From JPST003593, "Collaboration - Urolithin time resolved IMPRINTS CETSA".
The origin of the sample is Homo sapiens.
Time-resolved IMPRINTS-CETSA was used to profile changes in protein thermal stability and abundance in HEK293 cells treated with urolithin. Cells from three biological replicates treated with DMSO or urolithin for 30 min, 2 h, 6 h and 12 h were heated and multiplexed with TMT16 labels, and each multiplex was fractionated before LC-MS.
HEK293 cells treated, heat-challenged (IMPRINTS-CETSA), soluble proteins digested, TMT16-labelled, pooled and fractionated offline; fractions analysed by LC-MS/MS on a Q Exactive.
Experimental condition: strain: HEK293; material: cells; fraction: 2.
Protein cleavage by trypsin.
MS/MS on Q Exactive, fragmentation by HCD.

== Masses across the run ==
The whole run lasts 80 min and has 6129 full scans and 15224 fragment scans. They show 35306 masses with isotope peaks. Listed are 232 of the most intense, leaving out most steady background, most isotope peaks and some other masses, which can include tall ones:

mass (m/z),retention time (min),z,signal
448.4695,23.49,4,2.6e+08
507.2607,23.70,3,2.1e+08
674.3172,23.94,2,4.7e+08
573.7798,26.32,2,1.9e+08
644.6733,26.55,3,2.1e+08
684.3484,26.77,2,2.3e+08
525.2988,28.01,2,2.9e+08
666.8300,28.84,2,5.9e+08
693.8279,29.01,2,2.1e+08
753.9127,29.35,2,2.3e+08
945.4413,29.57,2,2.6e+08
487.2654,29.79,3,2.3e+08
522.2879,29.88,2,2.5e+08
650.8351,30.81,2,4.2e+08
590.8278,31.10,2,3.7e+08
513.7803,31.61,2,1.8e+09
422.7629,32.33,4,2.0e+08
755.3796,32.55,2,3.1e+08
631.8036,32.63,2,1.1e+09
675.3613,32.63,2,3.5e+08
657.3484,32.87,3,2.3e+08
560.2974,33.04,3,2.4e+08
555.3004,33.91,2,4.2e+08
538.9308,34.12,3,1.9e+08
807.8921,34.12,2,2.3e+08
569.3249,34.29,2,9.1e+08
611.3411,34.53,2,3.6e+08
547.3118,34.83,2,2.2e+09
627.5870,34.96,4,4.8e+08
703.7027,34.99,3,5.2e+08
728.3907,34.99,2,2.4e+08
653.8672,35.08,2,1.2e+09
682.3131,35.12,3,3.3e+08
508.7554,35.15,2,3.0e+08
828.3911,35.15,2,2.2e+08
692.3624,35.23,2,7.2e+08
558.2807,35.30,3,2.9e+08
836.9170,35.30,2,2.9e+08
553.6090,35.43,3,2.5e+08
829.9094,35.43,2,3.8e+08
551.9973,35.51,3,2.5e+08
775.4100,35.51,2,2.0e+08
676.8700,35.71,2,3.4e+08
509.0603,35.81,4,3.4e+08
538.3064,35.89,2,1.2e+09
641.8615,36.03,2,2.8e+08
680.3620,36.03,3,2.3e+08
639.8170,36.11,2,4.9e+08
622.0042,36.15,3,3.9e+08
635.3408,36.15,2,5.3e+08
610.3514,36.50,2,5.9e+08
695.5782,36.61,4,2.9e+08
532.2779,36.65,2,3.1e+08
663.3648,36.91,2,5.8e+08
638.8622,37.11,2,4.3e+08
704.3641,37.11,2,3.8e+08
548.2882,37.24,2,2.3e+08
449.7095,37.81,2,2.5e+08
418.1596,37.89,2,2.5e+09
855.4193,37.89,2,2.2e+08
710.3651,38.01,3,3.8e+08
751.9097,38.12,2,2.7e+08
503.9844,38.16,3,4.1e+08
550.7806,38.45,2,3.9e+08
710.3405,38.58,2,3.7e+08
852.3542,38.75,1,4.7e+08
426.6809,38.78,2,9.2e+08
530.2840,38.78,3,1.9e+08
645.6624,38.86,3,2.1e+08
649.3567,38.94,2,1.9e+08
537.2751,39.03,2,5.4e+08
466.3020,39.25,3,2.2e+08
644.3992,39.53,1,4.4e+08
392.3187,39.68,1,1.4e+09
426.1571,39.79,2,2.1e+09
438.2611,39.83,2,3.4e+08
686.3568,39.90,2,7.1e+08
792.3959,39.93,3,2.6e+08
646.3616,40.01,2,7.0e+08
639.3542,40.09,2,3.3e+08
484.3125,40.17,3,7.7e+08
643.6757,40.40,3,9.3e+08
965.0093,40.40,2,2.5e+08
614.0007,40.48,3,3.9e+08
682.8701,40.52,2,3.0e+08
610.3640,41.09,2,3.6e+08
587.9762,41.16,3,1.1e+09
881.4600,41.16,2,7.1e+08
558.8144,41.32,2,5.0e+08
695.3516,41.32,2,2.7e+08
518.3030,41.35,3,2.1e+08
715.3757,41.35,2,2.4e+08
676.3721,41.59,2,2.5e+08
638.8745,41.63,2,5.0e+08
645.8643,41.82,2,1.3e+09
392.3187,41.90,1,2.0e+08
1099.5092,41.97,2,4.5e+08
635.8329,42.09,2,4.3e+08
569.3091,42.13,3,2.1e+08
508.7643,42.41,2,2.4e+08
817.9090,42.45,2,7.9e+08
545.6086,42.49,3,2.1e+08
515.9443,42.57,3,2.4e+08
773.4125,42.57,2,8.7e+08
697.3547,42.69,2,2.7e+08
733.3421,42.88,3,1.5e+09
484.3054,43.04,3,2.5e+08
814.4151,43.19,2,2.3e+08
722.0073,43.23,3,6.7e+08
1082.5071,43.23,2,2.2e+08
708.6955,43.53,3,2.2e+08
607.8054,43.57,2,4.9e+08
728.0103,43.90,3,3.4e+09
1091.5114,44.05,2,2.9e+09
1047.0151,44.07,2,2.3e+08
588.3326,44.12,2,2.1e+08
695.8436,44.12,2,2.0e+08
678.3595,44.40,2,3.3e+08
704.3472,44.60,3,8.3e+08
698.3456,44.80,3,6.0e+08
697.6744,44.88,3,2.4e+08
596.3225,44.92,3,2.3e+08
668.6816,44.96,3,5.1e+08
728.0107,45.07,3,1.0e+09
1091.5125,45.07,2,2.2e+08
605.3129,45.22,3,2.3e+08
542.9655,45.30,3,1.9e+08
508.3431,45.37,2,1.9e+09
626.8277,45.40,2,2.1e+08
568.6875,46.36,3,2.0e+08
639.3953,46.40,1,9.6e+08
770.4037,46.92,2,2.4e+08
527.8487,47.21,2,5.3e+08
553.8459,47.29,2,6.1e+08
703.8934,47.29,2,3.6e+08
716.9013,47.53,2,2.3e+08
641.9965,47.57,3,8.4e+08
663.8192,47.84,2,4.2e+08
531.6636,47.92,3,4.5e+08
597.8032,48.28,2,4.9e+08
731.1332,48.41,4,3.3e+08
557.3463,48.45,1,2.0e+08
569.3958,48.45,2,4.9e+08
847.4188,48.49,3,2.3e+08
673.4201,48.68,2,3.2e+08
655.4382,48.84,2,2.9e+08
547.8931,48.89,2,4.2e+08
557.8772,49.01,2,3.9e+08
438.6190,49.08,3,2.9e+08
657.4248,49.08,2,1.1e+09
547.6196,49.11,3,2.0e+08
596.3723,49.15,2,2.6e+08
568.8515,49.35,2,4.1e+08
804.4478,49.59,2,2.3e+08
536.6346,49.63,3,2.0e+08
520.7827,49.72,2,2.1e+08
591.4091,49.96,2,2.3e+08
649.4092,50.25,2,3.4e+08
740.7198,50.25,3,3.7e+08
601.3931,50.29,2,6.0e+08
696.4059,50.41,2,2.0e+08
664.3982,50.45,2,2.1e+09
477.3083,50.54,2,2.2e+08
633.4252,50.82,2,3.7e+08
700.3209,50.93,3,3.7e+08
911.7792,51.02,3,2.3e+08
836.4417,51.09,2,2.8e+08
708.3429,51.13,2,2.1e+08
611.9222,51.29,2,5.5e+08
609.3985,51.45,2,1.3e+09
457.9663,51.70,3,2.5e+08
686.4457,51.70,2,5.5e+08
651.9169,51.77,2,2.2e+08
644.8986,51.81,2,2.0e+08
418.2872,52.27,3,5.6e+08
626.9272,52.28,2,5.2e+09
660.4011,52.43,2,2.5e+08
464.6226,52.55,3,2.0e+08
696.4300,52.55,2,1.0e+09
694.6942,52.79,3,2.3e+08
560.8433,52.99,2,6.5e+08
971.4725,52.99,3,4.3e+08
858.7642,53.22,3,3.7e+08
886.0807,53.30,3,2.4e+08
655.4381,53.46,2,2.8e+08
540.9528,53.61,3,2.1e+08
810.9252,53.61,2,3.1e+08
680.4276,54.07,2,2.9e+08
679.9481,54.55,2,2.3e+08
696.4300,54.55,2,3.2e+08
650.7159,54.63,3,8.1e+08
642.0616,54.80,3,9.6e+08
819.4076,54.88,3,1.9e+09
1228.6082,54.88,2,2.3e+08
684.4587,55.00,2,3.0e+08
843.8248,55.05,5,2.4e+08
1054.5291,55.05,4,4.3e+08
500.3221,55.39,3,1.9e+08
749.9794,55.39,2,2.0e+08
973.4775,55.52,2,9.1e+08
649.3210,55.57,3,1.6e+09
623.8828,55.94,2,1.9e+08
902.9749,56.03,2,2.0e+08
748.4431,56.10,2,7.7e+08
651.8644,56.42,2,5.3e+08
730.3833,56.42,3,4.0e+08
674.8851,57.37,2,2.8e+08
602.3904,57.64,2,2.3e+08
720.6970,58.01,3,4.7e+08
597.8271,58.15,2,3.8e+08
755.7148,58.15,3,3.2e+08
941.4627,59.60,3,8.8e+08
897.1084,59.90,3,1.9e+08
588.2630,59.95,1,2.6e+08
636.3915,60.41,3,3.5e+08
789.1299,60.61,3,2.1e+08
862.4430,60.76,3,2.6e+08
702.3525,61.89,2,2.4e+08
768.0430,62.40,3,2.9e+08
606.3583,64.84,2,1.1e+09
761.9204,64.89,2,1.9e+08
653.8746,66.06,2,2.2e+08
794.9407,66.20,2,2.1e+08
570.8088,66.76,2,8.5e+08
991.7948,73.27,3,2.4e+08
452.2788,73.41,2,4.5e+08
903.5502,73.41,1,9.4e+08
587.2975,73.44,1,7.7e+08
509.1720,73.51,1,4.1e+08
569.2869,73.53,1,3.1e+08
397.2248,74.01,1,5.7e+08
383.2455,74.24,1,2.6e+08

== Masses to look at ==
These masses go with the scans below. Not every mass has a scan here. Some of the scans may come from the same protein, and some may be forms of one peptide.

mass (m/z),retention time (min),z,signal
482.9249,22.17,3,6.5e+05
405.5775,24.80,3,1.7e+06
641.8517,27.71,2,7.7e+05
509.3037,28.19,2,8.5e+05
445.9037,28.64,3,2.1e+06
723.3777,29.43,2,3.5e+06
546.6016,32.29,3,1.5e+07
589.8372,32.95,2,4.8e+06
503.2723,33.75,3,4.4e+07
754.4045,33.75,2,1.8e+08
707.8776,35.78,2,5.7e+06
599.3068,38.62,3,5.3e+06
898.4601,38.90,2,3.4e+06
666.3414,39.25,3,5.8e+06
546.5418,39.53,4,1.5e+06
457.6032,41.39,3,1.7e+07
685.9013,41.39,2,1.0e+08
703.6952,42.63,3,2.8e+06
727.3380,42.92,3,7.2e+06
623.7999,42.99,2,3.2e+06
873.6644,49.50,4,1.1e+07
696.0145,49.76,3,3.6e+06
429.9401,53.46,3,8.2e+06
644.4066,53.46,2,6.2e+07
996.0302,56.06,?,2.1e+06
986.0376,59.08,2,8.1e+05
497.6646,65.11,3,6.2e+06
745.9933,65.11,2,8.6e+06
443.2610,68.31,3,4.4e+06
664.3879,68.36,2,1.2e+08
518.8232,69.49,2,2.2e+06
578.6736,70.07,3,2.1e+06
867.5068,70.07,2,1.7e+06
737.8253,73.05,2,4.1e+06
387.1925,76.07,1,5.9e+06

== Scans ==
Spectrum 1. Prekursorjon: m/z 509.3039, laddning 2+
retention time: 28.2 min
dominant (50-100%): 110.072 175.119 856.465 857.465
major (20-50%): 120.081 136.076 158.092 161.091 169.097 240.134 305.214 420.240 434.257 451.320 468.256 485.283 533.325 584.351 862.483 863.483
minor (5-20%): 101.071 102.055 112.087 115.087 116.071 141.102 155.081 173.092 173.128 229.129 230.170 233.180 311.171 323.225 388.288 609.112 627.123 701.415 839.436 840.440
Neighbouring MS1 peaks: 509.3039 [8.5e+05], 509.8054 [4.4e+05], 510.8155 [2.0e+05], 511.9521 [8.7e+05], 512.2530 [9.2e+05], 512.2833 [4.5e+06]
Suggested sequence: (+304.21)-EVPAAAR (highly likely, 95%)
Annotation:
m/z 175.119: y1+
m/z 533.325: b2+
m/z 584.351: y6+
m/z 305.214: cleaved tag
m/z 434.257: b1+
m/z 468.256: y5-NH3+
m/z 158.092: y1-NH3+
m/z 485.283: y5+
m/z 240.134: int(PAA)
m/z 311.171: int(PAAA)
m/z 102.055: Imm-E
m/z 112.087: Imm-R-NH3
m/z 701.415: b4+
m/z 229.129: y2-NH3+

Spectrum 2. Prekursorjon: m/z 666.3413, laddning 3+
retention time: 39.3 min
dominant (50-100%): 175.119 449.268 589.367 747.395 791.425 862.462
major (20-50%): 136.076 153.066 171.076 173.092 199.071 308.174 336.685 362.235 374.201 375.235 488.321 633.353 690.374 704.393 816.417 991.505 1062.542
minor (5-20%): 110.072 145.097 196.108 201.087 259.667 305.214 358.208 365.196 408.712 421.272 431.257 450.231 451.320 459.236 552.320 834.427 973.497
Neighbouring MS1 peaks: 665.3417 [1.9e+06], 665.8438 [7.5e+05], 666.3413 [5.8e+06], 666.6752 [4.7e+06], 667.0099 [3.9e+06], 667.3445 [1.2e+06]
Suggested sequence: (+304.21)-GSPSGGSTAEASDTLSIR (almost certain, 99%)
Annotation:
m/z 449.268: b2+
m/z 589.367: y5+
m/z 862.462: y8+
m/z 747.395: b6+
m/z 791.425: y7+
m/z 175.119: y1+
m/z 991.505: y9+
m/z 633.353: b4+
m/z 816.417: b7-H2O+
m/z 1062.542: y10+
m/z 690.374: b5+
m/z 488.321: y4+
m/z 704.393: y6+
m/z 375.235: y3+
m/z 173.092: int(TA)
m/z 362.235: b1+
m/z 201.087: int(AE)
m/z 431.257: b2-H2O+
m/z 834.427: b7+
m/z 305.214: cleaved tag
m/z 973.497: y9-H2O+
m/z 421.272: a2+
m/z 145.097: int(TA-CO)
m/z 358.208: y3-NH3+

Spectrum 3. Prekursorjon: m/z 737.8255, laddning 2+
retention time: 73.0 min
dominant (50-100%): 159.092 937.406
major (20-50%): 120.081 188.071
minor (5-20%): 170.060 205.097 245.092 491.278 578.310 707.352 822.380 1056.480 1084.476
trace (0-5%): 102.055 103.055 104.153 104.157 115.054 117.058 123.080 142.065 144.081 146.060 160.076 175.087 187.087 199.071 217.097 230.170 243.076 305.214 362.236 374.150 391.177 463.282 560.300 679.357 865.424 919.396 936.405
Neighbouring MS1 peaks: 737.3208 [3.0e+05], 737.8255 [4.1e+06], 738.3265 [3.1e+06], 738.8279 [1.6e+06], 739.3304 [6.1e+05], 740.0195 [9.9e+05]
Suggested sequence: (+304.21)-GESEDDFWW (almost certain, 99%)
Annotation:
m/z 159.092: Imm-W
m/z 937.406: b6+
m/z 120.081: Imm-F
m/z 491.278: b2+
m/z 822.380: b5+
m/z 1056.480: a7+
m/z 1084.476: b7+
m/z 578.310: b3+
m/z 205.097: y1+
m/z 707.352: b4+
m/z 362.236: b1+
m/z 187.087: y1-H2O+
m/z 102.055: Imm-E
m/z 560.300: b3-H2O+
m/z 391.177: y2+
m/z 305.214: cleaved tag
m/z 463.282: a2+
m/z 919.396: b6-H2O+
m/z 679.357: a4+

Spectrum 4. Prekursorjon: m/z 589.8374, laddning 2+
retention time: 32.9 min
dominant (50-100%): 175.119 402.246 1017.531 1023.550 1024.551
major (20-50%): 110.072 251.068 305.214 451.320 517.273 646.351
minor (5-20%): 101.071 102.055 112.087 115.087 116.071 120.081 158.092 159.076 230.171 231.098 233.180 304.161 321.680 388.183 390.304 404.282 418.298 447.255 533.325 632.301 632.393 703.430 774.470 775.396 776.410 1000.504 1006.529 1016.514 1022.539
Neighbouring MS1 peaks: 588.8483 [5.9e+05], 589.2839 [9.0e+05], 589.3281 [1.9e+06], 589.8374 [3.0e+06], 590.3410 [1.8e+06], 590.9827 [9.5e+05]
Suggested sequence: (+304.21)-VEVAATER (almost certain, 99%)
Annotation:
m/z 175.119: y1+
m/z 305.214: cleaved tag
m/z 646.351: y6+
m/z 632.393: b3+
m/z 158.092: y1-NH3+
m/z 533.325: b2+
m/z 703.430: b4+
m/z 404.282: b1+
m/z 102.055: Imm-E
m/z 112.087: Imm-R-NH3
m/z 304.161: y2+
m/z 774.470: b5+
m/z 388.183: y3-NH3+
m/z 775.396: y7+

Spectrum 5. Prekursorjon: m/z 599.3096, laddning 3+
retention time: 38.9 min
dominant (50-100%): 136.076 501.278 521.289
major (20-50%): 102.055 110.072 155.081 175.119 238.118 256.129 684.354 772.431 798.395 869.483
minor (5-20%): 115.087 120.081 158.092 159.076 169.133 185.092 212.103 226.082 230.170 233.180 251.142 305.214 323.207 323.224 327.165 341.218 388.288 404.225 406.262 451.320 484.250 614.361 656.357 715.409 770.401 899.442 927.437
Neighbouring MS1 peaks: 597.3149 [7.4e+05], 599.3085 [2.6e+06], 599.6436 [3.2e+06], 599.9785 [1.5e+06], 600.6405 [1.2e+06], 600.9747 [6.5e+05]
Suggested sequence: (+304.21)-TDYNEPGTIPSAAR (almost certain, 99%)
Annotation:
m/z 501.278: y5+
m/z 521.289: b2+
m/z 136.076: Imm-Y
m/z 869.483: y9+
m/z 256.129: int(PGT)
m/z 798.395: b4+
m/z 238.118: int(PGT-H2O)
m/z 175.119: y1+
m/z 772.431: y8+
m/z 684.354: b3+
m/z 102.055: Imm-E
m/z 155.081: int(PG)
m/z 305.214: cleaved tag
m/z 484.250: y5-NH3+
m/z 927.437: b5+
m/z 406.262: b1+
m/z 614.361: y6+
m/z 404.225: y4+
m/z 715.409: y7+
m/z 327.165: int(PSAA)
m/z 656.357: a3+
m/z 770.401: a4+
m/z 158.092: y1-NH3+
m/z 899.442: a5+
m/z 251.142: y5++
m/z 185.092: int(PS)
m/z 159.076: int(GT)

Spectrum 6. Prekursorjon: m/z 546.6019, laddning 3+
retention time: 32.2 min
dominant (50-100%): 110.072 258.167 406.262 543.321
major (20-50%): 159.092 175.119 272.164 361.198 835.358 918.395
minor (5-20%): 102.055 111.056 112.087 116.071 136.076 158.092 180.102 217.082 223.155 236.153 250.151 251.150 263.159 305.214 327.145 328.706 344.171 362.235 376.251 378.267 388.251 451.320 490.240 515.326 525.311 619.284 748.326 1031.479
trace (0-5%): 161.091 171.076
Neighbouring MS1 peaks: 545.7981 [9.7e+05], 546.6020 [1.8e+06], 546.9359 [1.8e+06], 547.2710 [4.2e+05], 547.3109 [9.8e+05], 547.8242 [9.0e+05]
Suggested sequence: (+304.21)-THLM(+15.99)SEEEWR (almost certain, 99%)
Annotation:
m/z 110.072: Imm-H
m/z 406.262: b1+
m/z 543.321: b2+
m/z 918.395: y7-CH4SO+
m/z 361.198: y2+
m/z 272.164: b2++
m/z 175.119: y1+
m/z 835.358: y6+
m/z 159.092: Imm-W
m/z 515.326: a2+
m/z 158.092: y1-NH3+
m/z 1031.479: y8-CH4SO+
m/z 344.171: y2-NH3+
m/z 619.284: y4+
m/z 305.214: cleaved tag
m/z 102.055: Imm-E
m/z 748.326: y5+
m/z 328.706: b3++
m/z 525.311: b2-H2O+
m/z 490.240: y3+
m/z 378.267: a1+
m/z 263.159: b2-H2O++
m/z 223.155: int(HL-CO)
m/z 251.150: int(HL)
m/z 217.082: int(SE)
m/z 112.087: Imm-R-NH3

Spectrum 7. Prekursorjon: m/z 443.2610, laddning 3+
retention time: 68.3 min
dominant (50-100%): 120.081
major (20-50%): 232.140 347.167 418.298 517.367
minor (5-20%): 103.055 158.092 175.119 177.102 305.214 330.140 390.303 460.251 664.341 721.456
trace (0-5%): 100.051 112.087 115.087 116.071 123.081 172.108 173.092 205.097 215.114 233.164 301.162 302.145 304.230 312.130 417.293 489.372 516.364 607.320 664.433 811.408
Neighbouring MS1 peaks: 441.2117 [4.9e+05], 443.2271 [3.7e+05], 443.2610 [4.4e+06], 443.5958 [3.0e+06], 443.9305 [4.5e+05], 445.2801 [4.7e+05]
Suggested sequence: (+304.21)-LVFGFLN(+0.98)GR (almost certain, 99%)
Annotation:
m/z 120.081: Imm-F
m/z 418.298: b1+
m/z 232.140: y2+
m/z 517.367: b2+
m/z 347.167: y3+
m/z 390.303: a1+
m/z 460.251: y4+
m/z 305.214: cleaved tag
m/z 175.119: y1+
m/z 177.102: int(FG-CO)
m/z 330.140: y3-NH3+
m/z 664.341: y6+
m/z 721.456: b4+
m/z 158.092: y1-NH3+
m/z 489.372: a2+
m/z 664.433: b3+
m/z 215.114: y2-NH3+
m/z 205.097: int(FG)
m/z 112.087: Imm-R-NH3
m/z 607.320: y5+
m/z 811.408: y7+

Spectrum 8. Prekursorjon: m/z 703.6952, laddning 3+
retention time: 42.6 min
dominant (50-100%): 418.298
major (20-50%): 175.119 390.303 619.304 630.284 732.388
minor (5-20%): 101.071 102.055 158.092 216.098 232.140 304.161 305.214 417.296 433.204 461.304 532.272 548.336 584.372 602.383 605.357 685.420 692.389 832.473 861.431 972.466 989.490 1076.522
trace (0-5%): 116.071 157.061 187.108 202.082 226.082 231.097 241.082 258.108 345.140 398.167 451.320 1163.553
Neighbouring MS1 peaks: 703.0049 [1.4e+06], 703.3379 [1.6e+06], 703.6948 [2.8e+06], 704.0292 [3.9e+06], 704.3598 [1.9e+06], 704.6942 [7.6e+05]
Suggested sequence: (+304.21)-IPSTENSSQEISVEER (almost certain, 99%)
Annotation:
m/z 418.298: b1+
m/z 619.304: y5+
m/z 390.303: a1+
m/z 175.119: y1+
m/z 732.388: y6+
m/z 304.161: y2+
m/z 861.431: y7+
m/z 305.214: cleaved tag
m/z 102.055: Imm-E
m/z 832.473: b5+
m/z 602.383: b3+
m/z 433.204: y3+
m/z 685.420: b4-H2O+
m/z 1076.522: y9+
m/z 584.372: b3-H2O+
m/z 158.092: y1-NH3+
m/z 989.490: y8+
m/z 532.272: y4+
m/z 216.098: int(SQ)
m/z 101.071: Imm-Q
m/z 972.466: y8-NH3+
m/z 258.108: int(QE)
m/z 202.082: int(NS)
m/z 345.140: int(TEN)
m/z 231.097: int(TE)
m/z 187.108: int(SV)
m/z 1163.553: y10+

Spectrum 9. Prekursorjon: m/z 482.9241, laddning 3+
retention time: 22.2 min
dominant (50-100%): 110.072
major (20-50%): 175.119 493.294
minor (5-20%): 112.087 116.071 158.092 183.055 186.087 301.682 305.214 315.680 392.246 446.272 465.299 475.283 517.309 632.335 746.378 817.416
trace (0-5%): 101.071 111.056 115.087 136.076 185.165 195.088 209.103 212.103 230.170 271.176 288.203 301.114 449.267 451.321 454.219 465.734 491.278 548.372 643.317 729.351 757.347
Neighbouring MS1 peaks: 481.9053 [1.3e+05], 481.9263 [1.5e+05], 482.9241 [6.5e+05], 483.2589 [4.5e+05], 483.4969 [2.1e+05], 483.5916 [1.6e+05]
Suggested sequence: (+304.21)-STHANDASALR (almost certain, 99%)
Annotation:
m/z 110.072: Imm-H
m/z 175.119: y1+
m/z 493.294: b2+
m/z 517.309: y5+
m/z 392.246: b1+
m/z 817.416: y8+
m/z 475.283: b2-H2O+
m/z 746.378: y7+
m/z 158.092: y1-NH3+
m/z 315.680: b3++
m/z 305.214: cleaved tag
m/z 465.299: a2+
m/z 446.272: y4+
m/z 632.335: y6+
m/z 186.087: int(AN)
m/z 112.087: Imm-R-NH3
m/z 271.176: y2-NH3+
m/z 465.734: b6++
m/z 301.114: int(AND)
m/z 288.203: y2+
m/z 729.351: y7-NH3+
m/z 209.103: int(HA)

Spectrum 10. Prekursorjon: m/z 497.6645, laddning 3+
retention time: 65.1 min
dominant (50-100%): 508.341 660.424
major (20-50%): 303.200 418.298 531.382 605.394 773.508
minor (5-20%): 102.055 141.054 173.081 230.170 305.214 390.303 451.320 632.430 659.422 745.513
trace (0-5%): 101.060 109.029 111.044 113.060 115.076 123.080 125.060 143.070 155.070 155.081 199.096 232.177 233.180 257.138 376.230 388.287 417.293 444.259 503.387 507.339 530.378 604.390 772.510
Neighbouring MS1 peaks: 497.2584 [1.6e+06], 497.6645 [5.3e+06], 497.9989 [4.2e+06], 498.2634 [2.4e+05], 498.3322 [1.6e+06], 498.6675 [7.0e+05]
Suggested sequence: (+304.21)-LLELLPGK(+304.21) (almost certain, 99%)
Annotation:
m/z 660.424: b3+
m/z 508.341: y2+
m/z 418.298: b1+
m/z 605.394: y3+
m/z 531.382: b2+
m/z 773.508: b4+
m/z 303.200: y3++
m/z 451.320: y1+
m/z 390.303: a1+
m/z 632.430: a3+
m/z 305.214: cleaved tag
m/z 745.513: a4+
m/z 102.055: Imm-E
m/z 155.081: int(PG)
m/z 503.387: a2+

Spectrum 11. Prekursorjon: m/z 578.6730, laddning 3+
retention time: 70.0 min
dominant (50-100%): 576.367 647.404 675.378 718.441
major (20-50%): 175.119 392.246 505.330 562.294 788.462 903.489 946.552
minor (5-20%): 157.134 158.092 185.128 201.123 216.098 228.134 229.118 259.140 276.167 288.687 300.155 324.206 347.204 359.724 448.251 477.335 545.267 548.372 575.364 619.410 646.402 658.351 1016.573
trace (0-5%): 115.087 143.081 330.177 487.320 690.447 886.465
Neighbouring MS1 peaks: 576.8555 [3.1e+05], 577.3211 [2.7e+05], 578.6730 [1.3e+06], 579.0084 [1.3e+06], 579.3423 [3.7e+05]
Suggested sequence: (+304.21)-SLAAALDILNTATR (almost certain, 99%)
Annotation:
m/z 647.404: b4+
m/z 576.367: b3+
m/z 718.441: b5+
m/z 675.378: y6+
m/z 562.294: y5+
m/z 903.489: y8+
m/z 505.330: b2+
m/z 946.552: b7+
m/z 788.462: y7+
m/z 392.246: b1+
m/z 175.119: y1+
m/z 201.123: int(LD-CO)
m/z 229.118: int(LD)
m/z 448.251: y4+
m/z 259.140: y2-NH3+
m/z 545.267: y5-NH3+
m/z 157.134: int(LA-CO)
m/z 216.098: int(NT)
m/z 185.128: int(LA)
m/z 300.155: int(ALD)
m/z 1016.573: y9+
m/z 158.092: y1-NH3+
m/z 276.167: y2+
m/z 347.204: y3+
m/z 658.351: y6-NH3+
m/z 477.335: a2+
m/z 228.134: int(LN)
m/z 548.372: a3+
m/z 619.410: a4+
m/z 115.087: int(AA-CO)
m/z 886.465: y8-NH3+
m/z 143.081: int(AA)
m/z 690.447: a5+
m/z 330.177: y3-NH3+
m/z 487.320: b2-H2O+

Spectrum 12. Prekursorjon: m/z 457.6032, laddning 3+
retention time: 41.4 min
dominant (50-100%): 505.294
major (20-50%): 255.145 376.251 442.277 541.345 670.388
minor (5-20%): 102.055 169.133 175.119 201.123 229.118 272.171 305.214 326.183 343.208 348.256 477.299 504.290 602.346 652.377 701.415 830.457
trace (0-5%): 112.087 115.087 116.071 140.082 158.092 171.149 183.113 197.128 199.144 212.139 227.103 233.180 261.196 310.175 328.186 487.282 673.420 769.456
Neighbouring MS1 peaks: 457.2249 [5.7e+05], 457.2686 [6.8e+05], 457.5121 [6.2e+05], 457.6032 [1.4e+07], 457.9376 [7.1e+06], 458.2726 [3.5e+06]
Suggested sequence: (+304.21)-AEPVEVVAPR (almost certain, 99%)
Annotation:
m/z 505.294: b2+
m/z 376.251: b1+
m/z 255.145: y2-NH3+
m/z 442.277: y4+
m/z 670.388: y6+
m/z 541.345: y5+
m/z 343.208: y3+
m/z 175.119: y1+
m/z 102.055: Imm-E
m/z 272.171: y2+
m/z 477.299: a2+
m/z 229.118: int(VE)
m/z 602.346: b3+
m/z 701.415: b4+
m/z 169.133: int(PV-CO)
m/z 326.183: y3-NH3+
m/z 201.123: int(VE-CO)
m/z 348.256: a1+
m/z 830.457: b5+
m/z 305.214: cleaved tag
m/z 652.377: y6-H2O+
m/z 673.420: a4+
m/z 158.092: y1-NH3+
m/z 171.149: int(VV-CO)
m/z 328.186: int(VEV)
m/z 310.175: int(VEV-H2O)
m/z 199.144: int(VV)
m/z 487.282: b2-H2O+
m/z 197.128: int(PV)
m/z 112.087: Imm-R-NH3
m/z 769.456: y7+
m/z 227.103: int(EP)

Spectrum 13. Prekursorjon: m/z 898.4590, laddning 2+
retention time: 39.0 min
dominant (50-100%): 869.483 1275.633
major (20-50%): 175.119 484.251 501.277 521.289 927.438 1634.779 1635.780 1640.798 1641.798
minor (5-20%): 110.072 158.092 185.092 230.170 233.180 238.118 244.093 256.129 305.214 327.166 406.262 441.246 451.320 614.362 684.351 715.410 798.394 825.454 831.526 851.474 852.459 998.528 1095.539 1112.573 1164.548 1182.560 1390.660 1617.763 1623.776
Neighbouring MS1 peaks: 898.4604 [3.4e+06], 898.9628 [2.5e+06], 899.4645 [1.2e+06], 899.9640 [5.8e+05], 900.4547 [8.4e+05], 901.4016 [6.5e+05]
Same neutral mass as scan 5, in a different charge state and at about the same time. Recurring here: that scan's b3+, b4+, b5+, y1+, y5+, y6+, y7+ and y9+.
Suggested sequence: (+304.21)-TDYNEPGTIPSAAR (almost certain, 99%)
Annotation:
m/z 869.483: y9+
m/z 1275.633: y12+
m/z 501.277: y5+
m/z 521.289: b2+
m/z 175.119: y1+
m/z 927.438: b5+
m/z 484.251: y5-NH3+
m/z 798.394: b4+
m/z 256.129: int(PGT)
m/z 238.118: int(PGT-H2O)
m/z 614.362: y6+
m/z 305.214: cleaved tag
m/z 852.459: y9-NH3+
m/z 406.262: b1+
m/z 327.166: int(PSAA)
m/z 998.528: y10+
m/z 1390.660: y13+
m/z 851.474: y9-H2O+
m/z 1112.573: y11+
m/z 684.351: b3+
m/z 158.092: y1-NH3+
m/z 1164.548: b8-H2O+
m/z 1182.560: b8+
m/z 1095.539: y11-NH3+
m/z 244.093: int(NE)
m/z 185.092: int(PS)
m/z 715.410: y7+

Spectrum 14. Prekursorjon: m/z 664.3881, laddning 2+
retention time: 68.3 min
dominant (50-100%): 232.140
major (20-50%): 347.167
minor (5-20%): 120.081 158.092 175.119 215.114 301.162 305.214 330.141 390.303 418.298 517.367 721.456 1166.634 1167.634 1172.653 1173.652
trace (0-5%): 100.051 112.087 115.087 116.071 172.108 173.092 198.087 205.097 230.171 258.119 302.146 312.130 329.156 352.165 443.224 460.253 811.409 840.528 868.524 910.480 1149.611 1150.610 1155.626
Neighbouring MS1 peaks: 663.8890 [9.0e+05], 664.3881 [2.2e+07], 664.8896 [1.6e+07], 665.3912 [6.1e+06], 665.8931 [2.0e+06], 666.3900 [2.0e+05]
The same neutral mass as scan 7, in a different charge state and at about the same time. Shared peaks include scan 7's b1+, b2+, b4+, y1+, y2+, y3+, y4+ and y7+.
Suggested sequence: (+304.21)-LVFGFLN(+0.98)GR (almost certain, 99%)
Annotation:
m/z 232.140: y2+
m/z 347.167: y3+
m/z 418.298: b1+
m/z 517.367: b2+
m/z 175.119: y1+
m/z 120.081: Imm-F
m/z 721.456: b4+
m/z 215.114: y2-NH3+
m/z 158.092: y1-NH3+
m/z 330.141: y3-NH3+
m/z 390.303: a1+
m/z 305.214: cleaved tag
m/z 868.524: b5+
m/z 329.156: y3-H2O+
m/z 840.528: a5+
m/z 112.087: Imm-R-NH3
m/z 352.165: int(FGF)
m/z 910.480: y8+
m/z 811.409: y7+
m/z 443.224: y4-NH3+
m/z 460.253: y4+
m/z 205.097: int(FG)

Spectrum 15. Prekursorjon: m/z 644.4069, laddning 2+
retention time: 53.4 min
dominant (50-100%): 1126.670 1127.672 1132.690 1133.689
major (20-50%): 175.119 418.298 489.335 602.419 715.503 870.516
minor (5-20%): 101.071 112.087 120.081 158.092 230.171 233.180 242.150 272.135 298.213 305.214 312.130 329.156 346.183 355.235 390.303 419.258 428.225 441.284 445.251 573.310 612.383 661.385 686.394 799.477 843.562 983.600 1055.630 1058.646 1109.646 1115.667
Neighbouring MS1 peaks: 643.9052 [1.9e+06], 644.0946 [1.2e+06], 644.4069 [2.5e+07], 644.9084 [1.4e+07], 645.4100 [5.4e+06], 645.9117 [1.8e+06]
Suggested sequence: (+304.21)-LAILQVGNR (almost certain, 99%)
Annotation:
m/z 602.419: b3+
m/z 175.119: y1+
m/z 489.335: b2+
m/z 418.298: b1+
m/z 870.516: y8+
m/z 715.503: b4+
m/z 305.214: cleaved tag
m/z 158.092: y1-NH3+
m/z 428.225: y4-NH3+
m/z 390.303: a1+
m/z 445.251: y4+
m/z 272.135: y2-NH3+
m/z 843.562: b5+
m/z 686.394: y6+
m/z 101.071: Imm-Q
m/z 112.087: Imm-R-NH3
m/z 346.183: y3+
m/z 329.156: y3-NH3+
m/z 799.477: y7+
m/z 573.310: y5+
m/z 355.235: int(ILQ)
m/z 298.213: int(AIL)

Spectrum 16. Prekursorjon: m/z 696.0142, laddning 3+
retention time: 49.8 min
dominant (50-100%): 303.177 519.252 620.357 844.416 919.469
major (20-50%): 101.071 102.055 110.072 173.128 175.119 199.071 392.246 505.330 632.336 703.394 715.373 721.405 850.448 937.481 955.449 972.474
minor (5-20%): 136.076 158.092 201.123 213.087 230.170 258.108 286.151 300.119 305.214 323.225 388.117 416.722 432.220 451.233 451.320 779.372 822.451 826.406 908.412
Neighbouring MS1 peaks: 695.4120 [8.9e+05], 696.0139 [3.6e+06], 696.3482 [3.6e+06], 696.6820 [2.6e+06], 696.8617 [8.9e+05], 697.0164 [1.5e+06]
Suggested sequence: (+304.21)-SLDTESLQEM(+15.99)ISEQR (almost certain, 99%)
Annotation:
m/z 620.357: b3+
m/z 519.252: y4+
m/z 844.416: y7-CH4SO+
m/z 919.469: b6-H2O+
m/z 303.177: y2+
m/z 721.405: b4+
m/z 175.119: y1+
m/z 102.055: Imm-E
m/z 937.481: b6+
m/z 850.448: b5+
m/z 972.474: y8-CH4SO+
m/z 392.246: b1+
m/z 505.330: b2+
m/z 715.373: y6-CH4SO+
m/z 632.336: y5+
m/z 703.394: b4-H2O+
m/z 173.128: int(SL-CO)
m/z 101.071: Imm-Q
m/z 286.151: y2-NH3+
m/z 305.214: cleaved tag
m/z 432.220: y3+
m/z 258.108: int(QE)
m/z 779.372: y6+
m/z 908.412: y7+
m/z 158.092: y1-NH3+
m/z 201.123: int(SL)
m/z 822.451: a5+

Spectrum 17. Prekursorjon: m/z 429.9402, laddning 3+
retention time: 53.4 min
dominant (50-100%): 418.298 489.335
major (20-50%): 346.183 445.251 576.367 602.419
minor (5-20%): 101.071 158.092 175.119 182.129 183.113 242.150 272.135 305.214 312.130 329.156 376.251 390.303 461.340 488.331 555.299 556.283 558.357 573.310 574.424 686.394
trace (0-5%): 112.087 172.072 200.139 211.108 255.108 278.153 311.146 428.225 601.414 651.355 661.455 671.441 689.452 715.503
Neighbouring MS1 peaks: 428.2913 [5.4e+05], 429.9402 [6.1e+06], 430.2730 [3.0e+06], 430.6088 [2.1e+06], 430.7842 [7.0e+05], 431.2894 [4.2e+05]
The same neutral mass as scan 15, in a different charge state and at about the same time. Recurring here: that scan's b2+, b3+, b4+, y1+, y3+, y4+, y5+ and y6+.
Suggested sequence: (+304.21)-LAILQVGNR (almost certain, 99%)
Annotation:
m/z 489.335: b2+
m/z 418.298: b1+
m/z 602.419: b3+
m/z 445.251: y4+
m/z 346.183: y3+
m/z 573.310: y5+
m/z 175.119: y1+
m/z 556.283: y5-NH3+
m/z 390.303: a1+
m/z 305.214: cleaved tag
m/z 101.071: Imm-Q
m/z 686.394: y6+
m/z 574.424: a3+
m/z 158.092: y1-NH3+
m/z 461.340: a2+
m/z 329.156: y3-NH3+
m/z 242.150: int(LQ)
m/z 272.135: y2-NH3+
m/z 715.503: b4+
m/z 112.087: Imm-R-NH3
m/z 428.225: y4-NH3+
m/z 172.072: int(GN)

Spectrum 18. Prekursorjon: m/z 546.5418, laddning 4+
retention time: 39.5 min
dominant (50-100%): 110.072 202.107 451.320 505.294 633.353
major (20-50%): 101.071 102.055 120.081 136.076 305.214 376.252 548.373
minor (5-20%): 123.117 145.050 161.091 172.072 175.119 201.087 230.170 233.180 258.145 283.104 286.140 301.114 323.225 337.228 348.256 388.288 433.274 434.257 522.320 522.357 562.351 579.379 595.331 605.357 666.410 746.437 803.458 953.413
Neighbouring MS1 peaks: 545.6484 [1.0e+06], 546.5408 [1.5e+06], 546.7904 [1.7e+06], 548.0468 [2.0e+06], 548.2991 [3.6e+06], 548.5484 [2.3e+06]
Suggested sequence: (+304.21)-AEQLGAEGNVDESQK(+304.21) (almost certain, 99%)
Annotation:
m/z 451.320: y1+
m/z 633.353: b3+
m/z 505.294: b2+
m/z 305.214: cleaved tag
m/z 376.252: b1+
m/z 102.055: Imm-E
m/z 101.071: Imm-Q
m/z 666.410: y3+
m/z 562.351: y2-NH3+
m/z 579.379: y2+
m/z 605.357: a3+
m/z 803.458: b5+
m/z 283.104: int(EGN-H2O)
m/z 746.437: b4+
m/z 348.256: a1+
m/z 301.114: int(EGN)

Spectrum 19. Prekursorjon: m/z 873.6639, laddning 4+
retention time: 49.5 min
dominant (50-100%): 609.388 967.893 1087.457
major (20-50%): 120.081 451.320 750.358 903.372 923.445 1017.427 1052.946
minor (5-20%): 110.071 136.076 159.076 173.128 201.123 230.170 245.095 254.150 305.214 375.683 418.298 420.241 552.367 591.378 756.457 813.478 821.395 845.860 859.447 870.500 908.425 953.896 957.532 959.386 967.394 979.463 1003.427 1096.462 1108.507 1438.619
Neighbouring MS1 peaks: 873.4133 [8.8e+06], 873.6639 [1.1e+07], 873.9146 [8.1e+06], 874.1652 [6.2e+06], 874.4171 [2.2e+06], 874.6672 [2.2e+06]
Suggested sequence: (+304.21)-DSQDASAEQSDHDDEVASLASASGGFGTK(+304.21) selected as M+1 (almost certain, 99%)
Annotation:
m/z 967.893: b15++
m/z 609.388: y3+
m/z 1087.457: b18-H2O++
m/z 1017.427: b16++
m/z 451.320: y1+
m/z 903.372: b14++
m/z 1052.946: b17++
m/z 120.081: Imm-F
m/z 750.358: b4+
m/z 552.367: y2+
m/z 870.500: y6+
m/z 420.241: b1+
m/z 1096.462: b18++
m/z 957.532: y7+
m/z 813.478: y5+
m/z 159.076: int(AS)
m/z 756.457: y4+
m/z 591.378: y3-H2O+
m/z 845.860: b13++
m/z 173.128: int(SL-CO)
m/z 959.386: b15-NH3++
m/z 979.463: b7+
m/z 1108.507: b8+
m/z 821.395: b5+
m/z 110.071: Imm-H
m/z 305.214: cleaved tag
m/z 1438.619: b11+
m/z 201.123: int(SL)
m/z 908.425: b6+

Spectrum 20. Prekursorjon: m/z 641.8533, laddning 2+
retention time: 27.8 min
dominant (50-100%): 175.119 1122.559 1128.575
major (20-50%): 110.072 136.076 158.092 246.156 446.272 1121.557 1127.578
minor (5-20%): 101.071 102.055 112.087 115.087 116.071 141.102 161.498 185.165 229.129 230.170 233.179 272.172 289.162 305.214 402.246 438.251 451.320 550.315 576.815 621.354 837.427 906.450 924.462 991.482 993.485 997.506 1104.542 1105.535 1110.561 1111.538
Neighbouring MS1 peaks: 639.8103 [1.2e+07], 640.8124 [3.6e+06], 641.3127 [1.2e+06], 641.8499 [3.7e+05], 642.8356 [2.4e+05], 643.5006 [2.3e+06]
Suggested sequence: (+304.21)-SSAASESLAR (highly likely, 90%)
Annotation:
m/z 175.119: y1+
m/z 246.156: y2+
m/z 158.092: y1-NH3+
m/z 446.272: y4+
m/z 112.087: Imm-R-NH3
m/z 305.214: cleaved tag
m/z 621.354: b4+
m/z 102.055: Imm-E
m/z 924.462: b7+
m/z 550.315: b3+
m/z 229.129: y2-NH3+
m/z 837.427: b6+
m/z 906.450: b7-H2O+

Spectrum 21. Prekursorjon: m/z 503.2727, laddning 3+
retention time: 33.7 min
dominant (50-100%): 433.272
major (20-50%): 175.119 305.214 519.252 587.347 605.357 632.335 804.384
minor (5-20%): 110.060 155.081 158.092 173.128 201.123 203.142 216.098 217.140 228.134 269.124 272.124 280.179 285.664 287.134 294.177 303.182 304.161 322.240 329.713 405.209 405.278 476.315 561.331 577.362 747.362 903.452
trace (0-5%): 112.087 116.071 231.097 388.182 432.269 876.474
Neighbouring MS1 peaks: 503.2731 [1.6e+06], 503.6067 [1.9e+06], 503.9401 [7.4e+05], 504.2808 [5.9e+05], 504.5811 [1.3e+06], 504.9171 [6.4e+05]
Suggested sequence: (+304.21)-QATVGDINTER (almost certain, 99%)
Annotation:
m/z 433.272: b1+
m/z 804.384: y7+
m/z 632.335: y5+
m/z 587.347: b3-H2O+
m/z 175.119: y1+
m/z 605.357: b3+
m/z 519.252: y4+
m/z 305.214: cleaved tag
m/z 405.278: a1+
m/z 201.123: int(TV)
m/z 747.362: y6+
m/z 903.452: y8+
m/z 405.209: y3+
m/z 476.315: a2+
m/z 173.128: int(TV-CO)
m/z 158.092: y1-NH3+
m/z 577.362: a3+
m/z 304.161: y2+
m/z 216.098: int(NT)
m/z 272.124: int(VGD)
m/z 228.134: int(IN)
m/z 287.134: y2-NH3+
m/z 388.182: y3-NH3+
m/z 231.097: int(TE)
m/z 876.474: b6+
m/z 112.087: Imm-R-NH3

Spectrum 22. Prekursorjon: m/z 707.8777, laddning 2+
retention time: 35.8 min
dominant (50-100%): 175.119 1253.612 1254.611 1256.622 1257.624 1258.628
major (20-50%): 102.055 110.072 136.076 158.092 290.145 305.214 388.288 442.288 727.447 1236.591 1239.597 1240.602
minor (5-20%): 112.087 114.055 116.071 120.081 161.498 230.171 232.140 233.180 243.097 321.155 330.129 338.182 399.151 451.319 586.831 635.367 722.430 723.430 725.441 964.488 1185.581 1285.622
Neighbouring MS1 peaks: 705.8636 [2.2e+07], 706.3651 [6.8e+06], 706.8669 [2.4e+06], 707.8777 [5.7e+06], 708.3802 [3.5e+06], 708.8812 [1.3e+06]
Suggested sequence: (+42.01)-AESSDK(+304.21)LYR (almost certain, 99%)
Annotation:
m/z 175.119: y1+
m/z 102.055: Imm-E
m/z 442.288: y4++
m/z 136.076: Imm-Y
m/z 305.214: cleaved tag
m/z 158.092: y1-NH3+
m/z 114.055: b1+
m/z 112.087: Imm-R-NH3
m/z 338.182: y2+
m/z 964.488: b6+
m/z 321.155: y2-NH3+
m/z 243.097: b2+
m/z 586.831: y7++
m/z 330.129: b3+
m/z 399.151: b4-H2O+
m/z 635.367: int(SDK(+304.21))

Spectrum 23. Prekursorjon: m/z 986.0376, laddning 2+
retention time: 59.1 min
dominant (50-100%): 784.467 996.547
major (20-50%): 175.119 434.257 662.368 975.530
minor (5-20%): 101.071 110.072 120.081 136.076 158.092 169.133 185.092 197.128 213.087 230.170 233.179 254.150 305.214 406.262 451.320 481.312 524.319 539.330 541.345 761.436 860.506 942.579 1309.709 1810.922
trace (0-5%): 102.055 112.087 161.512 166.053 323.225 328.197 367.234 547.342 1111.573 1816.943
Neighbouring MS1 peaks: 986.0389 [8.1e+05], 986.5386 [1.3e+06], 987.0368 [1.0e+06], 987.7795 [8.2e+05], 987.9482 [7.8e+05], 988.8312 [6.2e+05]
Suggested sequence: (+304.21)-ELDVVDPDGSVPVGLR (almost certain, 99%)
Annotation:
m/z 996.547: y10+
m/z 784.467: y8+
m/z 662.368: b3+
m/z 175.119: y1+
m/z 434.257: b1+
m/z 975.530: b6+
m/z 524.319: y5-NH3+
m/z 541.345: y5+
m/z 305.214: cleaved tag
m/z 197.128: int(VP)
m/z 1309.709: y13+
m/z 761.436: b4+
m/z 254.150: int(PVG)
m/z 185.092: int(DP-CO)
m/z 406.262: a1+
m/z 158.092: y1-NH3+
m/z 860.506: b5+
m/z 169.133: int(VP-CO)
m/z 213.087: int(DP)
m/z 102.055: Imm-E
m/z 547.342: b2+
m/z 367.234: int(PVGL)
m/z 112.087: Imm-R-NH3
m/z 1111.573: y11+
m/z 328.197: y3-NH3+

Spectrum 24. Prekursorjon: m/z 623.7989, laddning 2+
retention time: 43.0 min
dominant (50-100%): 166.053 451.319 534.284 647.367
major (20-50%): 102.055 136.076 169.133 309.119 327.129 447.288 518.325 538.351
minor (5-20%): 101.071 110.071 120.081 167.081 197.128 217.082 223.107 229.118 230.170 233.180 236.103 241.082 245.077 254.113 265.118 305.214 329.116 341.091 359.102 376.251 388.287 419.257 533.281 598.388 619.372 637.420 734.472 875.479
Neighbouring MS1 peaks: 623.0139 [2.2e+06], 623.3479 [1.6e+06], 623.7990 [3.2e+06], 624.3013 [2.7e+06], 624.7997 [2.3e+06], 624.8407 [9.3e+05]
Suggested sequence: (+304.21)-NDIPSSYM(+15.99) (almost certain, 98%)
Annotation:
m/z 534.284: b2+
m/z 647.367: b3+
m/z 166.053: y1+
m/z 136.076: Imm-Y
m/z 102.055: y1-CH4SO+
m/z 305.214: cleaved tag
m/z 619.372: a3+
m/z 329.116: y2+
m/z 265.118: y2-CH4SO+
m/z 419.257: b1+

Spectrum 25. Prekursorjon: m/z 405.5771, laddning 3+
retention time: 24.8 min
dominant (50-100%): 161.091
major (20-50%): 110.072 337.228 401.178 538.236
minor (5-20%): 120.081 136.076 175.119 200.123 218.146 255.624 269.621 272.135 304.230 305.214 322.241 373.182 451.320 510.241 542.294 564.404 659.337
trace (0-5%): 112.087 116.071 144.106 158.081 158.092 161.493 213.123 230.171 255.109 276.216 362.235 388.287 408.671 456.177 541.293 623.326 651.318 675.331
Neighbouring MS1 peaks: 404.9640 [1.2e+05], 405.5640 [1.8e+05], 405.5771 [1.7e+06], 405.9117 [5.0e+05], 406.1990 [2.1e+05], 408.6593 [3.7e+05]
Suggested sequence: RDEHLLK(+304.21) (almost certain, 98%)
Annotation:
m/z 110.072: Imm-H
m/z 538.236: b4+
m/z 401.178: b3+
m/z 451.320: y1+
m/z 305.214: cleaved tag
m/z 510.241: a4+
m/z 272.135: b2+
m/z 373.182: a3+
m/z 269.621: b4++
m/z 564.404: y2+
m/z 623.326: a5+
m/z 112.087: Imm-R-NH3
m/z 255.109: b2-NH3+
m/z 651.318: b5+

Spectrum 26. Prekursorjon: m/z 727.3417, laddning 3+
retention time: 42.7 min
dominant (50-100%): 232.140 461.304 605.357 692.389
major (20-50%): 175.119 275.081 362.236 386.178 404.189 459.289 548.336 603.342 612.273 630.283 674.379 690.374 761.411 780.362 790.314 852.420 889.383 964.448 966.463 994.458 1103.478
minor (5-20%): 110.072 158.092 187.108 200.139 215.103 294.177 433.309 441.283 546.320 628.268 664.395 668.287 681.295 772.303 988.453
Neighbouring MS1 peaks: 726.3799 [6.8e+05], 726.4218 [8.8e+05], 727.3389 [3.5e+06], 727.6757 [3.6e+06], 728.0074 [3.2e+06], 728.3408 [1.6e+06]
Suggested sequence: none found

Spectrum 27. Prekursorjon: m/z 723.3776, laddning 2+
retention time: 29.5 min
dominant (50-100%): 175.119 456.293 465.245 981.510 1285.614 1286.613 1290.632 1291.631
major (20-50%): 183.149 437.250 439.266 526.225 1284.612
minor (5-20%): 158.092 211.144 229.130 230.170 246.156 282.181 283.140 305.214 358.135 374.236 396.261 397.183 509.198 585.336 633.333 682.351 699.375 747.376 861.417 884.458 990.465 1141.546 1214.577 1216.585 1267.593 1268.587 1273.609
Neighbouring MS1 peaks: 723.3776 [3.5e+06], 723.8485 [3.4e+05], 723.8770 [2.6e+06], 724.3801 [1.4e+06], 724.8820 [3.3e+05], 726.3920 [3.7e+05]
Suggested sequence: (+304.21)-C(+57.02)PANNEPIAR (almost certain, 99%)
Annotation:
m/z 456.293: y4+
m/z 981.510: y9+
m/z 465.245: b1+
m/z 175.119: y1+
m/z 526.225: int(PANNE)
m/z 439.266: y4-NH3+
m/z 437.250: a1+
m/z 183.149: int(PI-CO)
m/z 990.465: b6+
m/z 211.144: int(PI)
m/z 305.214: cleaved tag
m/z 229.130: y2-NH3+
m/z 699.375: y6+
m/z 585.336: y5+
m/z 747.376: b4+
m/z 283.140: int(PAN)
m/z 158.092: y1-NH3+
m/z 861.417: b5+
m/z 246.156: y2+
m/z 633.333: b3+
m/z 282.181: int(PIA)
m/z 682.351: y6-NH3+
m/z 397.183: int(PANN)
m/z 358.135: int(NNE)
m/z 884.458: y8+

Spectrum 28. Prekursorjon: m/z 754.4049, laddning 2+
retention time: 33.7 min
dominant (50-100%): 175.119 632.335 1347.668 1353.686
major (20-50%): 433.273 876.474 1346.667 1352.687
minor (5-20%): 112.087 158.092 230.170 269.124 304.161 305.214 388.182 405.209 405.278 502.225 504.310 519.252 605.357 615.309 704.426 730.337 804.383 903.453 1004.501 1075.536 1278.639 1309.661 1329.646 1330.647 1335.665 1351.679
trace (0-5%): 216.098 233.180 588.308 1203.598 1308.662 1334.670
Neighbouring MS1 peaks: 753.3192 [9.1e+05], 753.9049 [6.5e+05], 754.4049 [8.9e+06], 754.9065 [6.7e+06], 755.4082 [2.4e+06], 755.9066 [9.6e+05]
Same neutral mass as scan 21, at another charge and at about the same time. Shared peaks include that scan's b6+, y1+, y2+, y3+, y4+, y5+, y7+ and y8+.
Suggested sequence: (+304.21)-QATVGDINTER (almost certain, 99%)
Annotation:
m/z 632.335: y5+
m/z 175.119: y1+
m/z 433.273: b1+
m/z 876.474: b6+
m/z 605.357: b3+
m/z 1075.536: y10+
m/z 504.310: b2+
m/z 502.225: y4-NH3+
m/z 405.278: a1+
m/z 1004.501: y9+
m/z 305.214: cleaved tag
m/z 804.383: y7+
m/z 903.453: y8+
m/z 304.161: y2+
m/z 519.252: y4+
m/z 158.092: y1-NH3+
m/z 405.209: y3+
m/z 704.426: b4+
m/z 112.087: Imm-R-NH3
m/z 730.337: y6-NH3+
m/z 615.309: y5-NH3+
m/z 388.182: y3-NH3+
m/z 216.098: int(NT)

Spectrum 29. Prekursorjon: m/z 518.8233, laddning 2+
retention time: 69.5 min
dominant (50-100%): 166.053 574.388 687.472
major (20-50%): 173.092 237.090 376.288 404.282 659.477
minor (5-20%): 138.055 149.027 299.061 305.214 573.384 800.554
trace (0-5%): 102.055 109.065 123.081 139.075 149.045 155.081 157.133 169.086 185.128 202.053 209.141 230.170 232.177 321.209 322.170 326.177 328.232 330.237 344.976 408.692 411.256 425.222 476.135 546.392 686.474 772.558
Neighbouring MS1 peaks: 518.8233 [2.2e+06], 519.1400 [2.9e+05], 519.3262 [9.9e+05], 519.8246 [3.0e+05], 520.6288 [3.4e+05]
Suggested sequence: (+304.21)-VLGILAM(+15.99) (highly likely, 95%)
Annotation:
m/z 574.388: b3+
m/z 166.053: y1+
m/z 687.472: b4+
m/z 404.282: b1+
m/z 173.092: y2-CH4SO+
m/z 237.090: y2+
m/z 659.477: a4+
m/z 376.288: a1+
m/z 305.214: cleaved tag
m/z 800.554: b5+
m/z 102.055: y1-CH4SO+
m/z 157.133: int(LA-CO)
m/z 772.558: a5+
m/z 185.128: int(LA)
m/z 546.392: a3+

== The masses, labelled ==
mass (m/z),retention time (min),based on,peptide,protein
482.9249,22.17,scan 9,(+304.21)-STHANDASALR,CSE1L
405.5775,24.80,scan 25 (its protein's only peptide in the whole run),RDEHLLK(+304.21),KPNA3 (or a close relative) (rests on one peptide)
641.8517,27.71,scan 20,(+304.21)-SSAASESLAR,TRRAP
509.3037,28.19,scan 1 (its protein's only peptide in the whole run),(+304.21)-EVPAAAR,SIRT1 (rests on one peptide)
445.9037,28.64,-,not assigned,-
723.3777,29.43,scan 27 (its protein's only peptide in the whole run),(+304.21)-C(+57.02)PANNEPIAR,ALDH7A1 (rests on one peptide)
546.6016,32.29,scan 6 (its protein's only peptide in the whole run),(+304.21)-THLM(+15.99)SEEEWR,CKS2 (rests on one peptide)
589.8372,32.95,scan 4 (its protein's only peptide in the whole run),(+304.21)-VEVAATER,POLA1 (rests on one peptide)
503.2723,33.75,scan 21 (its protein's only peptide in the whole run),(+304.21)-QATVGDINTER,DBI (rests on one peptide)
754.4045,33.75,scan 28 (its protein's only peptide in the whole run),(+304.21)-QATVGDINTER,DBI (rests on one peptide)
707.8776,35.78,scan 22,(+42.01)-AESSDK(+304.21)LYR,PARP1
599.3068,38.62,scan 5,(+304.21)-TDYNEPGTIPSAAR,SPEN
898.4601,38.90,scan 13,(+304.21)-TDYNEPGTIPSAAR,SPEN
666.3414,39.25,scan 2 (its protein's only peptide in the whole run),(+304.21)-GSPSGGSTAEASDTLSIR,NHSL3 (rests on one peptide)
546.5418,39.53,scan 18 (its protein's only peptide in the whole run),(+304.21)-AEQLGAEGNVDESQK(+304.21),LUC7L (rests on one peptide)
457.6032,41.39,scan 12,(+304.21)-AEPVEVVAPR,PARP1
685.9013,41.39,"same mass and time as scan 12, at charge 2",(+304.21)-AEPVEVVAPR,PARP1
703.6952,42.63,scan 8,(+304.21)-IPSTENSSQEISVEER,SPEN
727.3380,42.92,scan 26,not assigned,-
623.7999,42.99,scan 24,(+304.21)-NDIPSSYM(+15.99),CSE1L
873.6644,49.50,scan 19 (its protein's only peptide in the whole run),(+304.21)-DSQDASAEQSDHDDEVASLASASGGFGTK(+304.21) selected as M+1,EDC4 (rests on one peptide)
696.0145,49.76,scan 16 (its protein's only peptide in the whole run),(+304.21)-SLDTESLQEM(+15.99)ISEQR,LRSAM1 (rests on one peptide)
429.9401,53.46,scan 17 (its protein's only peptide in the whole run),(+304.21)-LAILQVGNR,MTHFD1 (rests on one peptide)
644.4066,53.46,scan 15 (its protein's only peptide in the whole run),(+304.21)-LAILQVGNR,MTHFD1 (rests on one peptide)
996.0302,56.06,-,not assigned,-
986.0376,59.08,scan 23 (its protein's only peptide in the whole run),(+304.21)-ELDVVDPDGSVPVGLR,LMOD1 (rests on one peptide)
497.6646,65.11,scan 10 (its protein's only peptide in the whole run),(+304.21)-LLELLPGK(+304.21),CPSF7 (rests on one peptide)
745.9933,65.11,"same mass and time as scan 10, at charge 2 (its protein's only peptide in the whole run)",(+304.21)-LLELLPGK(+304.21),CPSF7 (rests on one peptide)
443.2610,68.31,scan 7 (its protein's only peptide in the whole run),(+304.21)-LVFGFLN(+0.98)GR,PNP (rests on one peptide)
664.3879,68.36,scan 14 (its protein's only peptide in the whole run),(+304.21)-LVFGFLN(+0.98)GR,PNP (rests on one peptide)
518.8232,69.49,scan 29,(+304.21)-VLGILAM(+15.99),PPA1
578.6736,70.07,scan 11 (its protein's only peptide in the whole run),(+304.21)-SLAAALDILNTATR,FBXO30 (rests on one peptide)
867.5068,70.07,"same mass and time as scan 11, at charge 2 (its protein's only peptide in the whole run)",(+304.21)-SLAAALDILNTATR,FBXO30 (rests on one peptide)
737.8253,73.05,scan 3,(+304.21)-GESEDDFWW,AHCYL1 (or a close relative)
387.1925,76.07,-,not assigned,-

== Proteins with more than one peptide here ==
- Scans 5, 8 and 13: 2 peptides of Msx2-interacting protein (SPEN, Q96T58). These scans cover residues 76-89 and 2405-2420 of its 3664 residues.
- Scans 9 and 24: 2 peptides of Exportin-2 (CSE1L, P55060). These scans cover residues 196-206 and 676-683 of its 971 residues.
- Scans 12 and 22: 2 peptides of Poly [ADP-ribose] polymerase 1 (PARP1, P09874). These scans cover residues 2-10 and 487-496 of its 1014 residues.